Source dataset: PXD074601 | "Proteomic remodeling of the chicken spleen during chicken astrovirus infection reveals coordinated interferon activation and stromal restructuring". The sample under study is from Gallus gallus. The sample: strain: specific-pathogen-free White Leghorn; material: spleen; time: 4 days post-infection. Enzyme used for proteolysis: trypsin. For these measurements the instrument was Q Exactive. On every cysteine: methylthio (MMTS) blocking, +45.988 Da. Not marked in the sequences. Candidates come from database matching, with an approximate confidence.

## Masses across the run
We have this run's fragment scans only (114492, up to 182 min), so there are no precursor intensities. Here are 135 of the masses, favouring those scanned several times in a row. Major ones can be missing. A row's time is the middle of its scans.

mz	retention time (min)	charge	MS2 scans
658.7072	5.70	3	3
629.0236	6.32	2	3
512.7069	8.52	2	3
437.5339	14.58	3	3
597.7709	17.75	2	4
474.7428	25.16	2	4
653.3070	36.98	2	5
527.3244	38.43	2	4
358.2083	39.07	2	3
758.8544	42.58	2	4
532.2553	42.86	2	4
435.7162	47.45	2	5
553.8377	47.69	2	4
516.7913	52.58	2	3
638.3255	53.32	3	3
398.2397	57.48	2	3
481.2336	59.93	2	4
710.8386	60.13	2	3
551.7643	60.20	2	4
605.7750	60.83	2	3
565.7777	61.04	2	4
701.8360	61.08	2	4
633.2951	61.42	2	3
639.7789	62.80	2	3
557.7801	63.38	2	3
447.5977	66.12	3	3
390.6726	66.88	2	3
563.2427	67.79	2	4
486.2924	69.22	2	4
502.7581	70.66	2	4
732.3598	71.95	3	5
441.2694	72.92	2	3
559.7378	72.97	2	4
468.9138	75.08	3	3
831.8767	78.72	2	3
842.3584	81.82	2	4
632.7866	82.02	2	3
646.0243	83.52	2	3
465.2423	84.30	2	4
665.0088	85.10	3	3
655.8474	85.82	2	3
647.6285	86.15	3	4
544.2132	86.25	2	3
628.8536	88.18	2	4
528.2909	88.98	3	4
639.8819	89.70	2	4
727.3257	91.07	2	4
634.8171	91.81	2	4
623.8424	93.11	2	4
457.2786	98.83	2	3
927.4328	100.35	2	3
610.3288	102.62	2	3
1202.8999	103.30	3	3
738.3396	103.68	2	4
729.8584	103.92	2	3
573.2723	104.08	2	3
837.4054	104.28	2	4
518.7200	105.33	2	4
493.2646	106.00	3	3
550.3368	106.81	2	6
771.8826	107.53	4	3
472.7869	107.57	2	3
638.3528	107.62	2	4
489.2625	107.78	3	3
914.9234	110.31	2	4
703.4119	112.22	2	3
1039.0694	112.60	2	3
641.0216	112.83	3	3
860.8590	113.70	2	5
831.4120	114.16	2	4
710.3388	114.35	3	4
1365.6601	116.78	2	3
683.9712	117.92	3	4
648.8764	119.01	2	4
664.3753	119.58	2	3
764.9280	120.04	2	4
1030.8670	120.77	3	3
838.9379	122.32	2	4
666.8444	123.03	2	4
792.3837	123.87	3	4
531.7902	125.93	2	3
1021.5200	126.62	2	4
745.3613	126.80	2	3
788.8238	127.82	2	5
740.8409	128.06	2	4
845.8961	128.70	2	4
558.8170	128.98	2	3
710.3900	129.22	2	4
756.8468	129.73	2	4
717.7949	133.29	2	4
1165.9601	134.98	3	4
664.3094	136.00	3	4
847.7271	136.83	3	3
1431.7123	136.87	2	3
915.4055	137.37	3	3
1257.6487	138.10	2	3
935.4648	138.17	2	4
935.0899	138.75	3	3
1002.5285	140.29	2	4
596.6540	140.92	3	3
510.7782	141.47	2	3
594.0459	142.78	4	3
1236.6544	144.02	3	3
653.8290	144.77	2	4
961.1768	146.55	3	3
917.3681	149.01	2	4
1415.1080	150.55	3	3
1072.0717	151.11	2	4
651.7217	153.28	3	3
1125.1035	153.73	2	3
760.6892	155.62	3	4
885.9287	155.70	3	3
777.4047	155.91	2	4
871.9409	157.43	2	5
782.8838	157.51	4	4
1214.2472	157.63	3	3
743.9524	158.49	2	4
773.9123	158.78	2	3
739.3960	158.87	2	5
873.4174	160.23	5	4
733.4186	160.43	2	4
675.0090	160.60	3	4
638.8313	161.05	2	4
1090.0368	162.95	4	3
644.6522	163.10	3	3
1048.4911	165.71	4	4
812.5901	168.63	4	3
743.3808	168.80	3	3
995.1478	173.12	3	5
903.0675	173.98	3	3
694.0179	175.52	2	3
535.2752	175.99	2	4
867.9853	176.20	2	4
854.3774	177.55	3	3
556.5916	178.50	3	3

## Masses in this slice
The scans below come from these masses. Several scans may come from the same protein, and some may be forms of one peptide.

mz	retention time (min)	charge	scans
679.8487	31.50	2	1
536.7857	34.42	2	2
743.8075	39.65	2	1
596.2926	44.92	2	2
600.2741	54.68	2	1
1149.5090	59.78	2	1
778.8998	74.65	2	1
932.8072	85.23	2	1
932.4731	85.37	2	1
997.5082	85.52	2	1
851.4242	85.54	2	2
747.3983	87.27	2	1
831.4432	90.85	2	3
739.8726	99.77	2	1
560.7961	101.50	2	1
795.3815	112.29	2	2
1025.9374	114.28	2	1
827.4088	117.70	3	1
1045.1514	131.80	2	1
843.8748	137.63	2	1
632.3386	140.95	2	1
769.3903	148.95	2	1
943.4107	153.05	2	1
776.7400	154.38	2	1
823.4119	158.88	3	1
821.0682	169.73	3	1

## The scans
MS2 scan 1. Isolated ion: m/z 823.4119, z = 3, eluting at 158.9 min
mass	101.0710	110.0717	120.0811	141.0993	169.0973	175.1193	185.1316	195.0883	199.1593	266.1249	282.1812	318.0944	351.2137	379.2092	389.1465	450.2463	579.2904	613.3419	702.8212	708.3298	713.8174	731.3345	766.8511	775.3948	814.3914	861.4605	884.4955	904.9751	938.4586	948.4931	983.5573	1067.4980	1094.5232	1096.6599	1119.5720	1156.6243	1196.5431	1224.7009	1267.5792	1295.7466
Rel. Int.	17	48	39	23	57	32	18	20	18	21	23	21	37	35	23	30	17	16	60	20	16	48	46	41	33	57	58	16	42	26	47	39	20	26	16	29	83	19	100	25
Peak annotations:
ion	m/z
y1 +R	175.1193
y5	613.3419
y8 +SAL	884.4955
y9 +V	983.5573
y10 +L	1096.6599
y11 +Q	1224.7009
y12 +A	1295.7466
y16++	861.4605
y17++ +S	904.9751
y18++ +S	948.4931
b3 +ACP	318.0944
int. PAI	282.1812
immonium Q	101.0710
immonium H	110.0717
Sequence: ACPAIASSPEEAAQLVSALHSLTR
Chance of being right: 90%
Protein: COMM domain containing 9 (COMMD9, A0A8V1A988)
Further peaks fit a co-eluting peptide: IAGHAEEYGAETLER (2+, m/z 823.39): b4 379.2092, b5 450.2463, b6 579.2904, b7 708.3298, y7 775.3948, y8 938.4586, y9 1067.4980, y10 1196.5431, y11 1267.5792

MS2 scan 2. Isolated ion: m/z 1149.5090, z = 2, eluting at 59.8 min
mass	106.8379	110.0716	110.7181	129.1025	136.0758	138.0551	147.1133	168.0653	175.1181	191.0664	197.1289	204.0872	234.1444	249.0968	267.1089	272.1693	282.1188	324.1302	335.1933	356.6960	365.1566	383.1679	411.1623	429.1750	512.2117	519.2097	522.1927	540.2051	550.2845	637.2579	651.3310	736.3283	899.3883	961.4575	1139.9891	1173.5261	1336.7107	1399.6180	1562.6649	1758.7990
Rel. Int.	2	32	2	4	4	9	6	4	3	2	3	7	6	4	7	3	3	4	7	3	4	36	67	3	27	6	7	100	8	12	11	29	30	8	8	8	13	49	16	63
Peak annotations:
ion	m/z
y1 +K	147.1133
y2 +S	234.1444
y3 +T	335.1933
y5 +SQ	550.2845
y6 +T	651.3310
y10	1173.5261
y12 +PE	1399.6180
y15 +PVY	1758.7990
b4	411.1623
b5 +E	540.2051
b6 +P	637.2579
b7 +V	736.3283
b8 +Y	899.3883
y1-H2O	129.1025
b5-H2O	522.1927
a4	383.1679
a5	512.2117
int. PV	197.1289
int. HE-H2O	249.0968
int. HE	267.1089
int. SGH	282.1188
int. GHE	324.1302
int. PEYE	519.2097
immonium H	110.0716
immonium Y	136.0758
Sequence: (ac)-SSGHEPVYPEYETETSQTSK
Chance of being right: 99%
Protein: HIG1 hypoxia inducible domain family member 1C (HIGD1C, A0A8V1AA24)

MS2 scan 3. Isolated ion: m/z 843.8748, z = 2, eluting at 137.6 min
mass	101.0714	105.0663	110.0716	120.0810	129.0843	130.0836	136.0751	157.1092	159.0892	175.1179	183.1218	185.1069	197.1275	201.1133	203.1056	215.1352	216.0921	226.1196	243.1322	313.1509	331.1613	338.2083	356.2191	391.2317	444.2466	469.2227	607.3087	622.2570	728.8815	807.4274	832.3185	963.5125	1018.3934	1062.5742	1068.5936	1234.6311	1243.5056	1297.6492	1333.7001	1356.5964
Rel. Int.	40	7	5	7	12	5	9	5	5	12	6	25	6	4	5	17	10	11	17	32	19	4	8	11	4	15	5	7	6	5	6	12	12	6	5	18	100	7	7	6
Peak annotations:
ion	m/z
y1 +R	175.1179
y3 +YM	469.2227
y6 +CVD	832.3185
y7 +W	1018.3934
y9 +PQ	1243.5056
y9++	622.2570
y10 +I	1356.5964
b2 +TT	203.1056
b3 +Q	331.1613
b4 +I	444.2466
y1-H2O	157.1092
b3-H2O	313.1509
int. PQ	226.1196
immonium Q	101.0714
immonium Y	136.0751
immonium W	159.0892
Sequence: TTQIPQWCVDYMR
Chance of being right: 99%
Protein: ATP-dependent RNA helicase DHX15 (RCJMB04_24b10, Q5F3A9)

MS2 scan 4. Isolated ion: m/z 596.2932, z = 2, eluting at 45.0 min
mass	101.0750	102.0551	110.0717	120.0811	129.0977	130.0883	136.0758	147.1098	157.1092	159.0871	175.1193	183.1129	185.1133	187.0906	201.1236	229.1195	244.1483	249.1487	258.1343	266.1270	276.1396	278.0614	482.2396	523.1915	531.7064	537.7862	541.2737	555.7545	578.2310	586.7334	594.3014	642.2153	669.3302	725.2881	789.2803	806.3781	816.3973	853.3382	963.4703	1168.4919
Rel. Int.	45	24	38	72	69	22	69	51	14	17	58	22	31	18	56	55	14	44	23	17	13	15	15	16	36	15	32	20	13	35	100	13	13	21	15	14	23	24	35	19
Peak annotations:
ion	m/z
y4	541.2737
y5 +Q	669.3302
y6 +F	816.3973
y7 +F	963.4703
y7++	482.2396
b2 +VE	229.1195
y1-NH3	130.0883
a2	201.1236
immonium E	102.0551
immonium H	110.0717
immonium F	120.0811
Sequence: VEFFQHQEK
Chance of being right: 99%
Protein: RNA-binding protein 26 (RBM26, A0A1D5NWP6)

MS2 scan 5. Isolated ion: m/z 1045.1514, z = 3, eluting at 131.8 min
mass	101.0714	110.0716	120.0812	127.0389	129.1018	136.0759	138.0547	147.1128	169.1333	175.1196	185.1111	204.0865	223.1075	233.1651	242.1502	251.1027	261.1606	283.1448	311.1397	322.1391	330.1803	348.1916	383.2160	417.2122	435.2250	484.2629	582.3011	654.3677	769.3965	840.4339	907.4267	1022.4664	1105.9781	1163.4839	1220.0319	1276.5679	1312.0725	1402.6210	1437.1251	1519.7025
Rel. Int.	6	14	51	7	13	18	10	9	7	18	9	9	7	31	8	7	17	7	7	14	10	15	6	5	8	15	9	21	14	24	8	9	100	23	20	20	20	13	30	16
Peak annotations:
ion	m/z
y1 +R	175.1196
y3 +HA	383.2160
y4 +T	484.2629
y6 +AV	654.3677
y7 +D	769.3965
y8 +A	840.4339
y13	1402.6210
y21++	1105.9781
y22++ +D	1163.4839
y23++ +I	1220.0319
y24++ +L	1276.5679
y27++ +SYA	1437.1251
b2 +FL	261.1606
b3 +S	348.1916
b5 +YA	582.3011
b3-H2O	330.1803
a2	233.1651
int. SY-CO	223.1075
int. SY	251.1027
int. SYA	322.1391
int. LSYA	435.2250
immonium H	110.0716
immonium F	120.0812
immonium Y	136.0759
Sequence: FLSYALIDPSHEGTAEGMENMADAVTHAR
Chance of being right: 99%
Protein: Golgi-specific brefeldin A-resistance guanine nucleotide exchange factor 1 (GBF1, A0A8V0ZGA4)

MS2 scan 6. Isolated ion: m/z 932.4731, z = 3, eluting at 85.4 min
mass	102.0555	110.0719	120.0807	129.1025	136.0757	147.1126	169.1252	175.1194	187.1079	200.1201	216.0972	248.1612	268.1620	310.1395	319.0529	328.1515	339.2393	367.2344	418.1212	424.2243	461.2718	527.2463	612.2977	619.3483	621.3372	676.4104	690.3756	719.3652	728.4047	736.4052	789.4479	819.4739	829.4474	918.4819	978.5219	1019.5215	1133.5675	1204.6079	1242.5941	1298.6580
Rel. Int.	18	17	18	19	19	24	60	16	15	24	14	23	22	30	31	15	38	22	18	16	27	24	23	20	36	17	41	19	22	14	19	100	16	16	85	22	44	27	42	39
Peak annotations:
ion	m/z
y1 +K	147.1126
y2 +T	248.1612
y4 +NV	461.2718
y6 +TQ	690.3756
y7 +V	789.4479
y8 +E	918.4819
y9 +T	1019.5215
y10 +N	1133.5675
y11 +A	1204.6079
b3 +LGP	268.1620
b4 +V	367.2344
b8	736.4052
b10 +IE	978.5219
y1-H2O	129.1025
b8-NH3	719.3652
a4	339.2393
int. EPT-H2O	310.1395
int. EPT	328.1515
int. PTEAQ	527.2463
int. PASNIE	612.2977
immonium E	102.0555
Sequence: LGPVPASNIEPTEAQSANTEVTQNVTK
Chance of being right: 99%
Protein: RNA-binding protein 26 (RBM26, A0A1D5NWP6)

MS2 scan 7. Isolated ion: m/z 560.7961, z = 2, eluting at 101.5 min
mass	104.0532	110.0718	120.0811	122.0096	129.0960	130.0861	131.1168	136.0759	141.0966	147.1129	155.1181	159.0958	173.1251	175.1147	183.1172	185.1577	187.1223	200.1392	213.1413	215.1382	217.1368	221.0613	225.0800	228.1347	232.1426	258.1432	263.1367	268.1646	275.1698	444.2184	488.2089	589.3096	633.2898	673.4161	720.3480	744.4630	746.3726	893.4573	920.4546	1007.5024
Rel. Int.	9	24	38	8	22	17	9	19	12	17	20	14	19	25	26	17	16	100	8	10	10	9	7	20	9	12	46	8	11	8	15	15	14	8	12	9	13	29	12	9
Peak annotations:
ion	m/z
y1 +K	147.1129
y2 +Q	275.1698
y6	673.4161
y7 +A	744.4630
y8 +C	893.4573
b2 +NI	228.1347
y1-NH3	130.0861
y2-NH3	258.1432
a2	200.1392
Sequence: NICALATIQK
Chance of being right: 99%
Protein: WD repeat domain phosphoinositide-interacting protein 2 (WIPI2, Q5ZHN3)

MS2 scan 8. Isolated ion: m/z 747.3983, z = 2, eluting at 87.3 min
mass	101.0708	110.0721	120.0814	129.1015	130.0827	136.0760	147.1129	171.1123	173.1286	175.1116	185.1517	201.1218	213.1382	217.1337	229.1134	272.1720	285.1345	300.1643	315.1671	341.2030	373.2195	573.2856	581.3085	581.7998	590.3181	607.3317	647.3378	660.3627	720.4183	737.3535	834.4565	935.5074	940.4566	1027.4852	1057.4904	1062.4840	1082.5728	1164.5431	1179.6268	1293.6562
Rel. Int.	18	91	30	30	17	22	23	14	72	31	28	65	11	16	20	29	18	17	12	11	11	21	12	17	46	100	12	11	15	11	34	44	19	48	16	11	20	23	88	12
Peak annotations:
ion	m/z
y2 +PR	272.1720
y3 +T	373.2195
y5 +PH	607.3317
y6 +L	720.4183
y7 +N	834.4565
y8 +T	935.5074
y9 +F	1082.5728
y10 +P	1179.6268
y10++	590.3181
y11++ +N	647.3378
b2 +SI	201.1218
b3 +N	315.1671
y10-H2O++	581.3085
y10-NH3++	581.7998
a2	173.1286
immonium H	110.0721
immonium F	120.0814
Sequence: SINPFTNLPHTPR
Chance of being right: 99%
Protein: ATP-dependent RNA helicase DHX15 (RCJMB04_24b10, Q5F3A9)

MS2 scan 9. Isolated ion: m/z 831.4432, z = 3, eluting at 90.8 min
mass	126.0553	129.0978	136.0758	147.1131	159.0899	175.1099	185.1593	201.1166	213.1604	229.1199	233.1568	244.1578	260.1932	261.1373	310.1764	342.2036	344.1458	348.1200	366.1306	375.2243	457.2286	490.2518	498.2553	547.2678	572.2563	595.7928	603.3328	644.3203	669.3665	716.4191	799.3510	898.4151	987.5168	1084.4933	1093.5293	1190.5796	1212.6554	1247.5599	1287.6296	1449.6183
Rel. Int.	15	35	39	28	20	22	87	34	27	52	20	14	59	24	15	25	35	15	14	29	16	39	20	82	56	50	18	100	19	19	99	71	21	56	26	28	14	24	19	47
Peak annotations: -
Sequence: unassigned

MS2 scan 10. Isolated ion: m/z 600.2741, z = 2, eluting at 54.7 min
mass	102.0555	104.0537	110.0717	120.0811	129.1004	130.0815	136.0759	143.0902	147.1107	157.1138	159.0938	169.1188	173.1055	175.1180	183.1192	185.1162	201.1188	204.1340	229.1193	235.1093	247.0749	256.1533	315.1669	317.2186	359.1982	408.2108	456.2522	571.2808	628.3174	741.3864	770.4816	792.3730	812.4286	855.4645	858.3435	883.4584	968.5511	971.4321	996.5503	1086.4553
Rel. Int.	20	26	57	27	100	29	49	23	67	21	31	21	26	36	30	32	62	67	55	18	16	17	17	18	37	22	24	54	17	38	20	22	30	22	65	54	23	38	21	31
Peak annotations:
ion	m/z
y1 +K	147.1107
y4 +SSS	408.2108
y5 +Y	571.2808
y8 +GDD	858.3435
y9 +L	971.4321
y10 +D	1086.4553
b2 +LD	229.1193
immonium Y	136.0759
Sequence: LDLGDDYSSSK
Chance of being right: 99%
Protein: ATP-dependent RNA helicase DHX15 (RCJMB04_24b10, Q5F3A9)

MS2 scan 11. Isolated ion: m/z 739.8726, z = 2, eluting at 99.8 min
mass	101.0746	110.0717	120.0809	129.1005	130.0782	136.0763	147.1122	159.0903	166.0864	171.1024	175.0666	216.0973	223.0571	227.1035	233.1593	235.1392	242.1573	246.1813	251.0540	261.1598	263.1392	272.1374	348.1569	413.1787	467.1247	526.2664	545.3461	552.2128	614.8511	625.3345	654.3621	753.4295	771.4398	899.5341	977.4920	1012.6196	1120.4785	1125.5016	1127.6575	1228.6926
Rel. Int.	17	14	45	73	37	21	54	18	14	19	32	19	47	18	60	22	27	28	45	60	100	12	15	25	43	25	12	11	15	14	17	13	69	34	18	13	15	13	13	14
Peak annotations:
ion	m/z
y1 +K	147.1122
y2 +V	246.1813
y4 +WL	545.3461
y6 +PE	771.4398
y7 +K	899.5341
y8 +I	1012.6196
y10 +TD	1228.6926
y10++	614.8511
b2 +TC	251.0540
b4 +TD	467.1247
b9	1120.4785
y1-H2O	129.1005
y6-H2O	753.4295
a2	223.0571
int. PEW	413.1787
int. PEWL	526.2664
int. PEWLV	625.3345
immonium W	159.0903
Sequence: TCTDIKPEWLVK
Chance of being right: 99%
Protein: ATP-dependent RNA helicase DHX15 (RCJMB04_24b10, Q5F3A9)

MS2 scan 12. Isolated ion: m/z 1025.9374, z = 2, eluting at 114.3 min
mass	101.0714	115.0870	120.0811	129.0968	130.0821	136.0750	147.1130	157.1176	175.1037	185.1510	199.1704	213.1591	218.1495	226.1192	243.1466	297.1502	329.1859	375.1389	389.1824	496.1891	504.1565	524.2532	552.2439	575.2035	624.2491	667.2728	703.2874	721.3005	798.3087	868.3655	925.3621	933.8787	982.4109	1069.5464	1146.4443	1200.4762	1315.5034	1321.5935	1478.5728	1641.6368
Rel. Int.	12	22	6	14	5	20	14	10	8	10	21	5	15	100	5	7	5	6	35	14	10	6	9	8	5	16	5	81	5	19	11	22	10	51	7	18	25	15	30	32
Peak annotations:
ion	m/z
y1 +K	147.1130
y2 +A	218.1495
y4 +CE	496.1891
y5 +Q	624.2491
y6 +P	721.3005
y7 +F	868.3655
y8 +N	982.4109
y10 +MS	1200.4762
y11 +D	1315.5034
y12 +Y	1478.5728
y13 +Y	1641.6368
y15++ +PQ	933.8787
y6-H2O	703.2874
y15-NH3++	925.3621
int. PQ	226.1192
int. PQY	389.1824
int. PQCE	504.1565
int. PQYY	552.2439
int. PQYYD	667.2728
int. PQYYDM	798.3087
immonium Q	101.0714
immonium F	120.0811
immonium Y	136.0750
Sequence: IAPQYYDMSNFPQCEAK
Chance of being right: 99%
Protein: ATP-dependent RNA helicase DHX15 (RCJMB04_24b10, Q5F3A9)

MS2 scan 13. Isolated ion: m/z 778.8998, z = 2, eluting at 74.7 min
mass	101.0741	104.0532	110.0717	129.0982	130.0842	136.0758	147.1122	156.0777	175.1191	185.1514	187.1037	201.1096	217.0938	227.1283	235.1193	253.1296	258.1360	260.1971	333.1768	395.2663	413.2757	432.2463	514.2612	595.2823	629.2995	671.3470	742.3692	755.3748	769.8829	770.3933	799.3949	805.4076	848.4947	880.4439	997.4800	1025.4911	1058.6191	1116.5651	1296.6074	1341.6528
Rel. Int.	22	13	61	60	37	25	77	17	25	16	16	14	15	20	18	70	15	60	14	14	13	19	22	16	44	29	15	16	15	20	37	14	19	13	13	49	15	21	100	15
Peak annotations:
ion	m/z
y1 +K	147.1122
y2 +I	260.1971
y4 +GD	432.2463
b4	514.2612
b6 +DL	742.3692
b7 +G	799.3949
b9 +PE	1025.4911
b12 +VGD	1296.6074
y1-NH3	130.0842
parent-NH3++	769.8829
Sequence: REIDDLGPEVGDIK as its M+1 isotope
Chance of being right: 99%
Protein: ATP-dependent RNA helicase DHX15 (RCJMB04_24b10, Q5F3A9)

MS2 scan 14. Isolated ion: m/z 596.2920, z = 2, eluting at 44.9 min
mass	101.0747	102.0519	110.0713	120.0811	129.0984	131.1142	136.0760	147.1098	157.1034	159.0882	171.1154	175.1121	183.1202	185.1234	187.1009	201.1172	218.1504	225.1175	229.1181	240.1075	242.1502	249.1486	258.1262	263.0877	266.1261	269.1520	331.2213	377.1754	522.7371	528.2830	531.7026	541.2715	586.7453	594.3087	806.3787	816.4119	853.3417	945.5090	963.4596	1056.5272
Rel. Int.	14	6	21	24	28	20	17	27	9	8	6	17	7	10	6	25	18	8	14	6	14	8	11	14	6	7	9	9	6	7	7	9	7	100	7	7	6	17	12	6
Same precursor as scan 4 and at about the same time. The peaks in common include scan 4's b2, y4, y6 and y7.
Peak annotations:
ion	m/z
y4	541.2715
y6 +FQ	816.4119
y7 +F	963.4596
b2 +VE	229.1181
immonium H	110.0713
immonium F	120.0811
Sequence: VEFFQHQEK
Chance of being right: 90%
Protein: RNA-binding protein 26 (RBM26, A0A1D5NWP6)

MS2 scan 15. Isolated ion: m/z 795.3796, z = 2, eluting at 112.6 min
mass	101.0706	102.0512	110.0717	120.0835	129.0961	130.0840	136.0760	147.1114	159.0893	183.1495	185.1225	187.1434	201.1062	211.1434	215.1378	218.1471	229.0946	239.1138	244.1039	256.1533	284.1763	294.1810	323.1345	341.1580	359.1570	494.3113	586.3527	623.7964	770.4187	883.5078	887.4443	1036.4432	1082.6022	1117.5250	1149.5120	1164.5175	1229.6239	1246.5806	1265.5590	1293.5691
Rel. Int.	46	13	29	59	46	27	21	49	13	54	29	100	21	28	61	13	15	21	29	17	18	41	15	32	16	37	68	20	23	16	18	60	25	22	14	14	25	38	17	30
Peak annotations:
ion	m/z
y1 +K	147.1114
y2 +A	218.1471
y6	586.3527
y9 +DAD	887.4443
y10 +C	1036.4432
y11 +I	1149.5120
y12 +P	1246.5806
y12++	623.7964
b2 +TL	215.1378
y1-NH3	130.0840
a2	187.1434
Sequence: TLEPICDADPSALAK
Chance of being right: 99%
Protein: RNA-binding protein 26 (RBM26, A0A1D5NWP6)

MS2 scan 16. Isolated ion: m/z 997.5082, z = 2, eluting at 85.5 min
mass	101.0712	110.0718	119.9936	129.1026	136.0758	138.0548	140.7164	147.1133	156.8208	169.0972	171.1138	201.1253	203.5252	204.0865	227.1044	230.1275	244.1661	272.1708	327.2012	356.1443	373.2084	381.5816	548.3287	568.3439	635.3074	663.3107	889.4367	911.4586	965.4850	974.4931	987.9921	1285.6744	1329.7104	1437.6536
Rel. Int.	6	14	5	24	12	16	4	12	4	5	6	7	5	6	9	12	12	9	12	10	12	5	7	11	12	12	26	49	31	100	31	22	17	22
Peak annotations:
ion	m/z
y1 +K	147.1133
y2 +P	244.1661
y9	974.4931
y12 +NKL	1329.7104
b2 +IS	201.1253
b6	663.3107
y1-H2O	129.1026
parent-NH3++	987.9921
immonium Q	101.0712
Sequence: ISSCLLNKLELSSGEQPK as its M+2 isotope
Chance of being right: 65%
Protein: Golgi-specific brefeldin A-resistance guanine nucleotide exchange factor 1 (GBF1, A0A8V0ZGA4), if the peptide is right

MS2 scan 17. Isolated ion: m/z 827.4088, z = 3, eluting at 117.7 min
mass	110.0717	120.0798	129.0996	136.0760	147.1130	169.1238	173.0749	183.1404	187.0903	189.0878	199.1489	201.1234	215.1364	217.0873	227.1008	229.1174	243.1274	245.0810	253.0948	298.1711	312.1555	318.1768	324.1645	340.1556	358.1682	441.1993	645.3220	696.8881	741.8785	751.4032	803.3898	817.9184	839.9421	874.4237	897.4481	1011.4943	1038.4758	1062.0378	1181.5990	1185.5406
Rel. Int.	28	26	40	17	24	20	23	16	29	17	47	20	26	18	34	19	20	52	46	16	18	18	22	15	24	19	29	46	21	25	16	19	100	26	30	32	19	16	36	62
Peak annotations:
ion	m/z
y1 +K	147.1130
y6	645.3220
y8 +GT	803.3898
y9 +A	874.4237
y10 +H	1011.4943
y12 +GL	1181.5990
y15++ +TSL	741.8785
y17++ +PV	839.9421
y18++ +D	897.4481
y21++ +TDL	1062.0378
b2 +ED	245.0810
y2-NH3	201.1234
b3-H2O	340.1556
b4-H2O	441.1993
int. TS	189.0878
int. DL	229.1174
int. DPV	312.1555
immonium H	110.0717
Sequence: EDLTDLDPVTSLGLHAGTPSNEAK
Chance of being right: 90%
Protein: Golgi-specific brefeldin A-resistance guanine nucleotide exchange factor 1 (GBF1, A0A8V0ZGA4)

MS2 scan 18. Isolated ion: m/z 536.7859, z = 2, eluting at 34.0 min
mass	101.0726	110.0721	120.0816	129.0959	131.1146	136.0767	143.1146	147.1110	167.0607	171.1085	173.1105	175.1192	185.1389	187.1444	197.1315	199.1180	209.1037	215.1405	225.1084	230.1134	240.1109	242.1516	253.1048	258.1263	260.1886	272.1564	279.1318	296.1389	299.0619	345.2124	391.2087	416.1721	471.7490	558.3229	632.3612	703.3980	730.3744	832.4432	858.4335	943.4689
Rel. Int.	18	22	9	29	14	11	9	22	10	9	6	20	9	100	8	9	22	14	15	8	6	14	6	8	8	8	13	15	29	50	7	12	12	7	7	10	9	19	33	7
Peak annotations:
ion	m/z
y1 +K	147.1110
y3 +PT	345.2124
y6 +GGV	558.3229
y8 +GD	730.3744
y10 +GA	858.4335
b2 +TI	215.1405
b3 +G	272.1564
b2-H2O	197.1315
a2	187.1444
int. IGA	242.1516
Sequence: TIGAGDGGVPTK
Chance of being right: 99%
Protein: RNA-binding protein 26 (RBM26, A0A1D5NWP6)

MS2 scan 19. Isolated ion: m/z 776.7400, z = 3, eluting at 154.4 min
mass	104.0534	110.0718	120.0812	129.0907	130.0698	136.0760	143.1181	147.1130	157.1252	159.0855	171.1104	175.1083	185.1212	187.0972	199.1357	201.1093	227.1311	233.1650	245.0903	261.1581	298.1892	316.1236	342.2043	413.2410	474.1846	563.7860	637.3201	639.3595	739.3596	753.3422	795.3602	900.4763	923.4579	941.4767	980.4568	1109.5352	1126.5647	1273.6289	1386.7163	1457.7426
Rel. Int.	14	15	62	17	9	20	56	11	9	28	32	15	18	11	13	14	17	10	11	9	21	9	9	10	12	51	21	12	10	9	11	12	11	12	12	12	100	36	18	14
Peak annotations:
ion	m/z
y1 +K	147.1130
y5	639.3595
y7 +NF	900.4763
y9 +PE	1126.5647
y9++	563.7860
y10 +F	1273.6289
y10++	637.3201
y11 +L	1386.7163
y12 +A	1457.7426
b2 +GL	171.1104
b10	941.4767
y9-NH3	1109.5352
b8-H2O	739.3596
a2	143.1181
int. LF-CO	233.1650
int. LF	261.1581
int. DIL	342.2043
int. DILA	413.2410
immonium H	110.0718
immonium F	120.0812
Sequence: GLTGAEDILALFPENFHQNLK as its M+1 isotope
Chance of being right: 90%
Protein: COMM domain containing 9 (COMMD9, A0A8V1A988)

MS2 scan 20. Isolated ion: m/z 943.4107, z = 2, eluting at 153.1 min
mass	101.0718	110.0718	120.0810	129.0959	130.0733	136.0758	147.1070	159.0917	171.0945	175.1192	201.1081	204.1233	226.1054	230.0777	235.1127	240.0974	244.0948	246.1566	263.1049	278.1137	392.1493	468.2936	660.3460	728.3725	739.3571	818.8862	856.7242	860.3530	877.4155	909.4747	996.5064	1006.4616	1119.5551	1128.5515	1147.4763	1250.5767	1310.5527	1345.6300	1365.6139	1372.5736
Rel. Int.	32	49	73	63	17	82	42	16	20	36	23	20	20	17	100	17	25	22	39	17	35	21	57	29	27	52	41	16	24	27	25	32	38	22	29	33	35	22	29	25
Peak annotations:
ion	m/z
y4	468.2936
y7 +DMY	877.4155
y8 +E	1006.4616
y9 +L	1119.5551
y10 +M	1250.5767
y11 +D	1365.6139
b2 +DF	263.1049
b3 +E	392.1493
immonium Q	101.0718
immonium H	110.0718
immonium F	120.0810
immonium Y	136.0758
Sequence: DFEQDMLEDMYHAIK as its M+1 isotope
Chance of being right: 99%
Protein: Golgi-specific brefeldin A-resistance guanine nucleotide exchange factor 1 (GBF1, A0A8V0ZGA4)

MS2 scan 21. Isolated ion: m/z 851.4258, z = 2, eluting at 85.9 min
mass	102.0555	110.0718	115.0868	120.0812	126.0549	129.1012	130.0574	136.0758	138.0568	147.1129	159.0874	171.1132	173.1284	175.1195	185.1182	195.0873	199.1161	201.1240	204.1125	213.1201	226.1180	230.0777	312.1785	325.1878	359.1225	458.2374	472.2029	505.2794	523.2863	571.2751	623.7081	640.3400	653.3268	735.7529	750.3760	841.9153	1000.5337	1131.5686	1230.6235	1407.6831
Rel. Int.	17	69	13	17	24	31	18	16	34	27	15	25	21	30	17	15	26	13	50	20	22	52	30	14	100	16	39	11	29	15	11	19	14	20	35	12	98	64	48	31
Peak annotations:
ion	m/z
y1 +K	147.1129
y9	1000.5337
y10 +M	1131.5686
y11 +V	1230.6235
b2 +ND	230.0777
b3 +E	359.1225
b4 +I	472.2029
b5 +V	571.2751
y1-H2O	129.1012
immonium E	102.0555
Sequence: NDEIVMPEEQTGLVK
Chance of being right: 90%
Protein: Golgi-specific brefeldin A-resistance guanine nucleotide exchange factor 1 (GBF1, A0A8V0ZGA4)

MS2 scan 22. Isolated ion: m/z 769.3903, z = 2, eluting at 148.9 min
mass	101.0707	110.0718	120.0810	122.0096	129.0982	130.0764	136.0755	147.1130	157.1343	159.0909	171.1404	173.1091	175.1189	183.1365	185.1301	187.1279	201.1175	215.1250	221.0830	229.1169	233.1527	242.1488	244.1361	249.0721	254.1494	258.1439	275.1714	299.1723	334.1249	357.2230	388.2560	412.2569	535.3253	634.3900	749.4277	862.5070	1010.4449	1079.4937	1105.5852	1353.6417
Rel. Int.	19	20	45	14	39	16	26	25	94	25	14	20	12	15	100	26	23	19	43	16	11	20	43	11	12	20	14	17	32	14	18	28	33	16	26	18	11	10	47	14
Peak annotations:
ion	m/z
y1 +K	147.1130
y2 +Q	275.1714
y3 +L	388.2560
y4 +F	535.3253
y5 +V	634.3900
y6 +D	749.4277
y7 +L	862.5070
y9 +DQ	1105.5852
y11 +CV	1353.6417
b2 +AL	185.1301
b3 +C	334.1249
y2-NH3	258.1439
a2	157.1343
int. LD	229.1169
int. QL	242.1488
int. CV	249.0721
immonium Q	101.0707
immonium F	120.0810
Sequence: ALCVDQLDVFLQK
Chance of being right: 99%
Protein: RNA-binding protein 26 (RBM26, A0A1D5NWP6)

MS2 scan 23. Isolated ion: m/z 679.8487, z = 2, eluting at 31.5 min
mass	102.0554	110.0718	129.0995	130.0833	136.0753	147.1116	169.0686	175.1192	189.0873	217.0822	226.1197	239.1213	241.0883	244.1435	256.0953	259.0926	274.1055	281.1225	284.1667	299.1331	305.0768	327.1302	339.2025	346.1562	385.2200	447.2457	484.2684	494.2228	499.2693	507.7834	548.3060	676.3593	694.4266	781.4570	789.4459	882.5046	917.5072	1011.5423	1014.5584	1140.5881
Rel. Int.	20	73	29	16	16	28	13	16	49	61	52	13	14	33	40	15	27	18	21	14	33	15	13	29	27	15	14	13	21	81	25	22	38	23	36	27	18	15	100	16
Peak annotations:
ion	m/z
y1 +K	147.1116
y5	548.3060
y6 +Q	676.3593
y7 +I	789.4459
y8 +Q	917.5072
y9 +P	1014.5584
y9++	507.7834
b3 +EGS	274.1055
y9-NH3++	499.2693
b3-H2O	256.0953
b4-H2O	327.1302
a1	102.0554
int. PQI	339.2025
Sequence: EGSAPQIQTTAQK
Chance of being right: 99%
Protein: RNA-binding protein 26 (RBM26, A0A1D5NWP6)

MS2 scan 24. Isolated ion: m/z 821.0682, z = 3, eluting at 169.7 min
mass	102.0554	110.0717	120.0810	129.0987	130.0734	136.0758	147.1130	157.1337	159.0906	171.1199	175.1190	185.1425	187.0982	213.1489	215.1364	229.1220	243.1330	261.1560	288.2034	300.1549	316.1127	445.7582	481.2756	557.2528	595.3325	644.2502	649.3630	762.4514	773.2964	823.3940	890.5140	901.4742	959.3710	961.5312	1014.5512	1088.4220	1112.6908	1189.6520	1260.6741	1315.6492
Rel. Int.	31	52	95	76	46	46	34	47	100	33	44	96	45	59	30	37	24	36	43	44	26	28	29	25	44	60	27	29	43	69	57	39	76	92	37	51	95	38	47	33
Peak annotations:
ion	m/z
y1 +K	147.1130
y2 +N	261.1560
y5 +SCF	644.2502
y6 +E	773.2964
y7 +W	959.3710
y8 +E	1088.4220
b6	649.3630
b7 +L	762.4514
b8 +Q	890.5140
b8++	445.7582
b9 +A	961.5312
b9++	481.2756
b11 +LD	1189.6520
b11++	595.3325
b12 +A	1260.6741
a2	157.1337
int. LE	243.1330
int. ALD	300.1549
immonium E	102.0554
immonium H	110.0717
immonium F	120.0810
immonium W	159.0906
Sequence: ALLVHDLQALDALEWESCFNK
Chance of being right: 99%
Protein: Golgi-specific brefeldin A-resistance guanine nucleotide exchange factor 1 (GBF1, A0A8V0ZGA4)

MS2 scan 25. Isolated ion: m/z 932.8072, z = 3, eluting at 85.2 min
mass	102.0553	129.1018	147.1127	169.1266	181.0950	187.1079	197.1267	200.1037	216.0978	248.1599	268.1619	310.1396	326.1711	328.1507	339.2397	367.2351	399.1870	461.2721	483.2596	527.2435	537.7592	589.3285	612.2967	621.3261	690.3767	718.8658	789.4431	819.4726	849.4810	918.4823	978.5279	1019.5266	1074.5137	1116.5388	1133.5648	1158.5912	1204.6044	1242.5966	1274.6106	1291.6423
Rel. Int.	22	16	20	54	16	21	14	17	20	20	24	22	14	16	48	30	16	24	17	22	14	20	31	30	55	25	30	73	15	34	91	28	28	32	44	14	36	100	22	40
Peak annotations:
ion	m/z
y1 +K	147.1127
y2 +T	248.1599
y4 +NV	461.2721
y5 +Q	589.3285
y6 +T	690.3767
y7 +V	789.4431
y8 +E	918.4823
y9 +T	1019.5266
y10 +N	1133.5648
y11 +A	1204.6044
y12 +S	1291.6423
b3 +LGP	268.1619
b4 +V	367.2351
b9	849.4810
b10 +E	978.5279
y1-H2O	129.1018
y10-NH3	1116.5388
y12-NH3	1274.6106
a4	339.2397
int. PV	197.1267
int. AQ	200.1037
int. QS	216.0978
int. EPT-H2O	310.1396
int. EPT	328.1507
int. PTEA	399.1870
int. PTEAQ	527.2435
int. PASNIE	612.2967
immonium E	102.0553
Sequence: LGPVPASNIEPTEAQSANTEVTQNVTK as its M+1 isotope
Chance of being right: 98%
Protein: RNA-binding protein 26 (RBM26, A0A1D5NWP6)

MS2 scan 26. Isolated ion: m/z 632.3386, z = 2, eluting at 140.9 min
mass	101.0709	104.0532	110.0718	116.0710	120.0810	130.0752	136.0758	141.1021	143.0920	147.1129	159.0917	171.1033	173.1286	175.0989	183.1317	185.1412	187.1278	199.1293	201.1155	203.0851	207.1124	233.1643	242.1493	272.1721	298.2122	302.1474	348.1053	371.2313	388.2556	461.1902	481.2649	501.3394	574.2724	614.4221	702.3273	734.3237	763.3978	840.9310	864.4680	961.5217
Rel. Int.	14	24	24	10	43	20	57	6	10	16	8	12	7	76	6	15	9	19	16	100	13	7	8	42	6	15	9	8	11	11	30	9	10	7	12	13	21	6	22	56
Peak annotations:
ion	m/z
y1 +K	147.1129
y3 +QL	388.2556
y4 +L	501.3394
y5 +L	614.4221
y7 +TC	864.4680
y8 +P	961.5217
y8++	481.2649
b2 +MA	203.0851
y3-NH3	371.2313
int. PTC	348.1053
int. PTCL	461.1902
int. PTCLL	574.2724
int. PTCLLQ	702.3273
immonium Q	101.0709
immonium M	104.0532
Sequence: MAVPTCLLQLK as its M+1 isotope
Chance of being right: 99%
Protein: COMM domain containing 9 (COMMD9, A0A8V1A988)

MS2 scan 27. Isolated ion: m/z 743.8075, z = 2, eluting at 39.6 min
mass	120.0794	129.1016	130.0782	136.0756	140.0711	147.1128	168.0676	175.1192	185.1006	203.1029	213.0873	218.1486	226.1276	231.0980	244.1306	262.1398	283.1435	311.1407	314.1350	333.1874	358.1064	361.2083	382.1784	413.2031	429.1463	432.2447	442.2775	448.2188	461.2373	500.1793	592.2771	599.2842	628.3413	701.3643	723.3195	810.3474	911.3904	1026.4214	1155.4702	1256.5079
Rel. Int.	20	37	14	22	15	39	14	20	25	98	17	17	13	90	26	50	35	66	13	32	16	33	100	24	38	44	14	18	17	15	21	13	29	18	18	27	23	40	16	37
Peak annotations:
ion	m/z
y1 +K	147.1128
y2 +A	218.1486
y4 +NE	461.2373
y5 +M	592.2771
y6 +M	723.3195
y7 +S	810.3474
y8 +T	911.3904
y9 +D	1026.4214
y10 +E	1155.4702
y11 +T	1256.5079
b2 +TE	231.0980
y1-H2O	129.1016
b2-H2O	213.0873
b3-H2O	314.1350
a2	203.1029
Sequence: TETEDTSMMNEAK
Chance of being right: 99%
Protein: Exosome complex component RRP45 (EXOSC9, Q6B7Z6)

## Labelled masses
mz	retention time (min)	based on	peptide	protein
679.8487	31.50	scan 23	EGSAPQIQTTAQK	RBM26
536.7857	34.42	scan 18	TIGAGDGGVPTK	RBM26
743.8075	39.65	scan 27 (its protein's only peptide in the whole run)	TETEDTSMMNEAK	EXOSC9 (rests on one peptide)
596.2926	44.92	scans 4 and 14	VEFFQHQEK	RBM26
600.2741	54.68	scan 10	LDLGDDYSSSK	ATP-dependent RNA helicase DHX15 (Q5F3A9)
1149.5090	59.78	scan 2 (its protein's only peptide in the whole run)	(ac)-SSGHEPVYPEYETETSQTSK	HIGD1C (rests on one peptide)
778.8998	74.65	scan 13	REIDDLGPEVGDIK as its M+1 isotope	ATP-dependent RNA helicase DHX15 (Q5F3A9)
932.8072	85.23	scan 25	LGPVPASNIEPTEAQSANTEVTQNVTK as its M+1 isotope	RBM26
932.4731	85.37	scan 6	LGPVPASNIEPTEAQSANTEVTQNVTK	RBM26
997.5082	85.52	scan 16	ISSCLLNKLELSSGEQPK as its M+2 isotope (uncertain)	GBF1, if the peptide is right
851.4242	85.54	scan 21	NDEIVMPEEQTGLVK	GBF1
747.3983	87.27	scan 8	SINPFTNLPHTPR	ATP-dependent RNA helicase DHX15 (Q5F3A9)
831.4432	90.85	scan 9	unknown	-
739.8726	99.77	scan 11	TCTDIKPEWLVK	ATP-dependent RNA helicase DHX15 (Q5F3A9)
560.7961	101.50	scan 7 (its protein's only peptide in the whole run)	NICALATIQK	WIPI2 (rests on one peptide)
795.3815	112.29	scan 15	TLEPICDADPSALAK	RBM26
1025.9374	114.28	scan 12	IAPQYYDMSNFPQCEAK	ATP-dependent RNA helicase DHX15 (Q5F3A9)
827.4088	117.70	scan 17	EDLTDLDPVTSLGLHAGTPSNEAK	GBF1
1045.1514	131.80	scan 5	FLSYALIDPSHEGTAEGMENMADAVTHAR	GBF1
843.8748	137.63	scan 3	TTQIPQWCVDYMR	ATP-dependent RNA helicase DHX15 (Q5F3A9)
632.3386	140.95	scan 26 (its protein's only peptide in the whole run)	MAVPTCLLQLK as its M+1 isotope	COMMD9 (rests on one peptide)
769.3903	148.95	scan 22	ALCVDQLDVFLQK	RBM26
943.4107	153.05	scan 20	DFEQDMLEDMYHAIK as its M+1 isotope	GBF1
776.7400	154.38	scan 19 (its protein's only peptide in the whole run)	GLTGAEDILALFPENFHQNLK as its M+1 isotope	COMMD9 (rests on one peptide)
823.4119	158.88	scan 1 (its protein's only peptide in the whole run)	ACPAIASSPEEAAQLVSALHSLTR	COMMD9 (rests on one peptide)
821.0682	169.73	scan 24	ALLVHDLQALDALEWESCFNK	GBF1

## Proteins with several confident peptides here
- Scans 1, 19 and 26: 3 peptides of COMM domain containing 9 (COMMD9, A0A8V1A988). These scans cover residues 176-199, 205-225 and 272-282 of its 328 residues.
- Scans 3, 8, 10, 11, 12 and 13: 6 peptides of ATP-dependent RNA helicase DHX15 (RCJMB04_24b10, Q5F3A9). These scans cover residues 7-17, 81-93, 134-146, 338-351 and 716-744 of its 762 residues.
- Scans 4, 6, 14, 15, 18, 22, 23 and 25: 6 peptides of RNA-binding protein 26 (RBM26, A0A1D5NWP6). These scans cover residues 20-34, 51-63, 95-103, 500-511, 613-625 and 647-673 of its 1019 residues.
- Scans 5, 17, 20, 21 and 24: 5 peptides of Golgi-specific brefeldin A-resistance guanine nucleotide exchange factor 1 (GBF1, A0A8V0ZGA4). These scans cover residues 98-126, 340-363, 903-932 and 1604-1624 of its 1896 residues. Scan 16 may belong here too.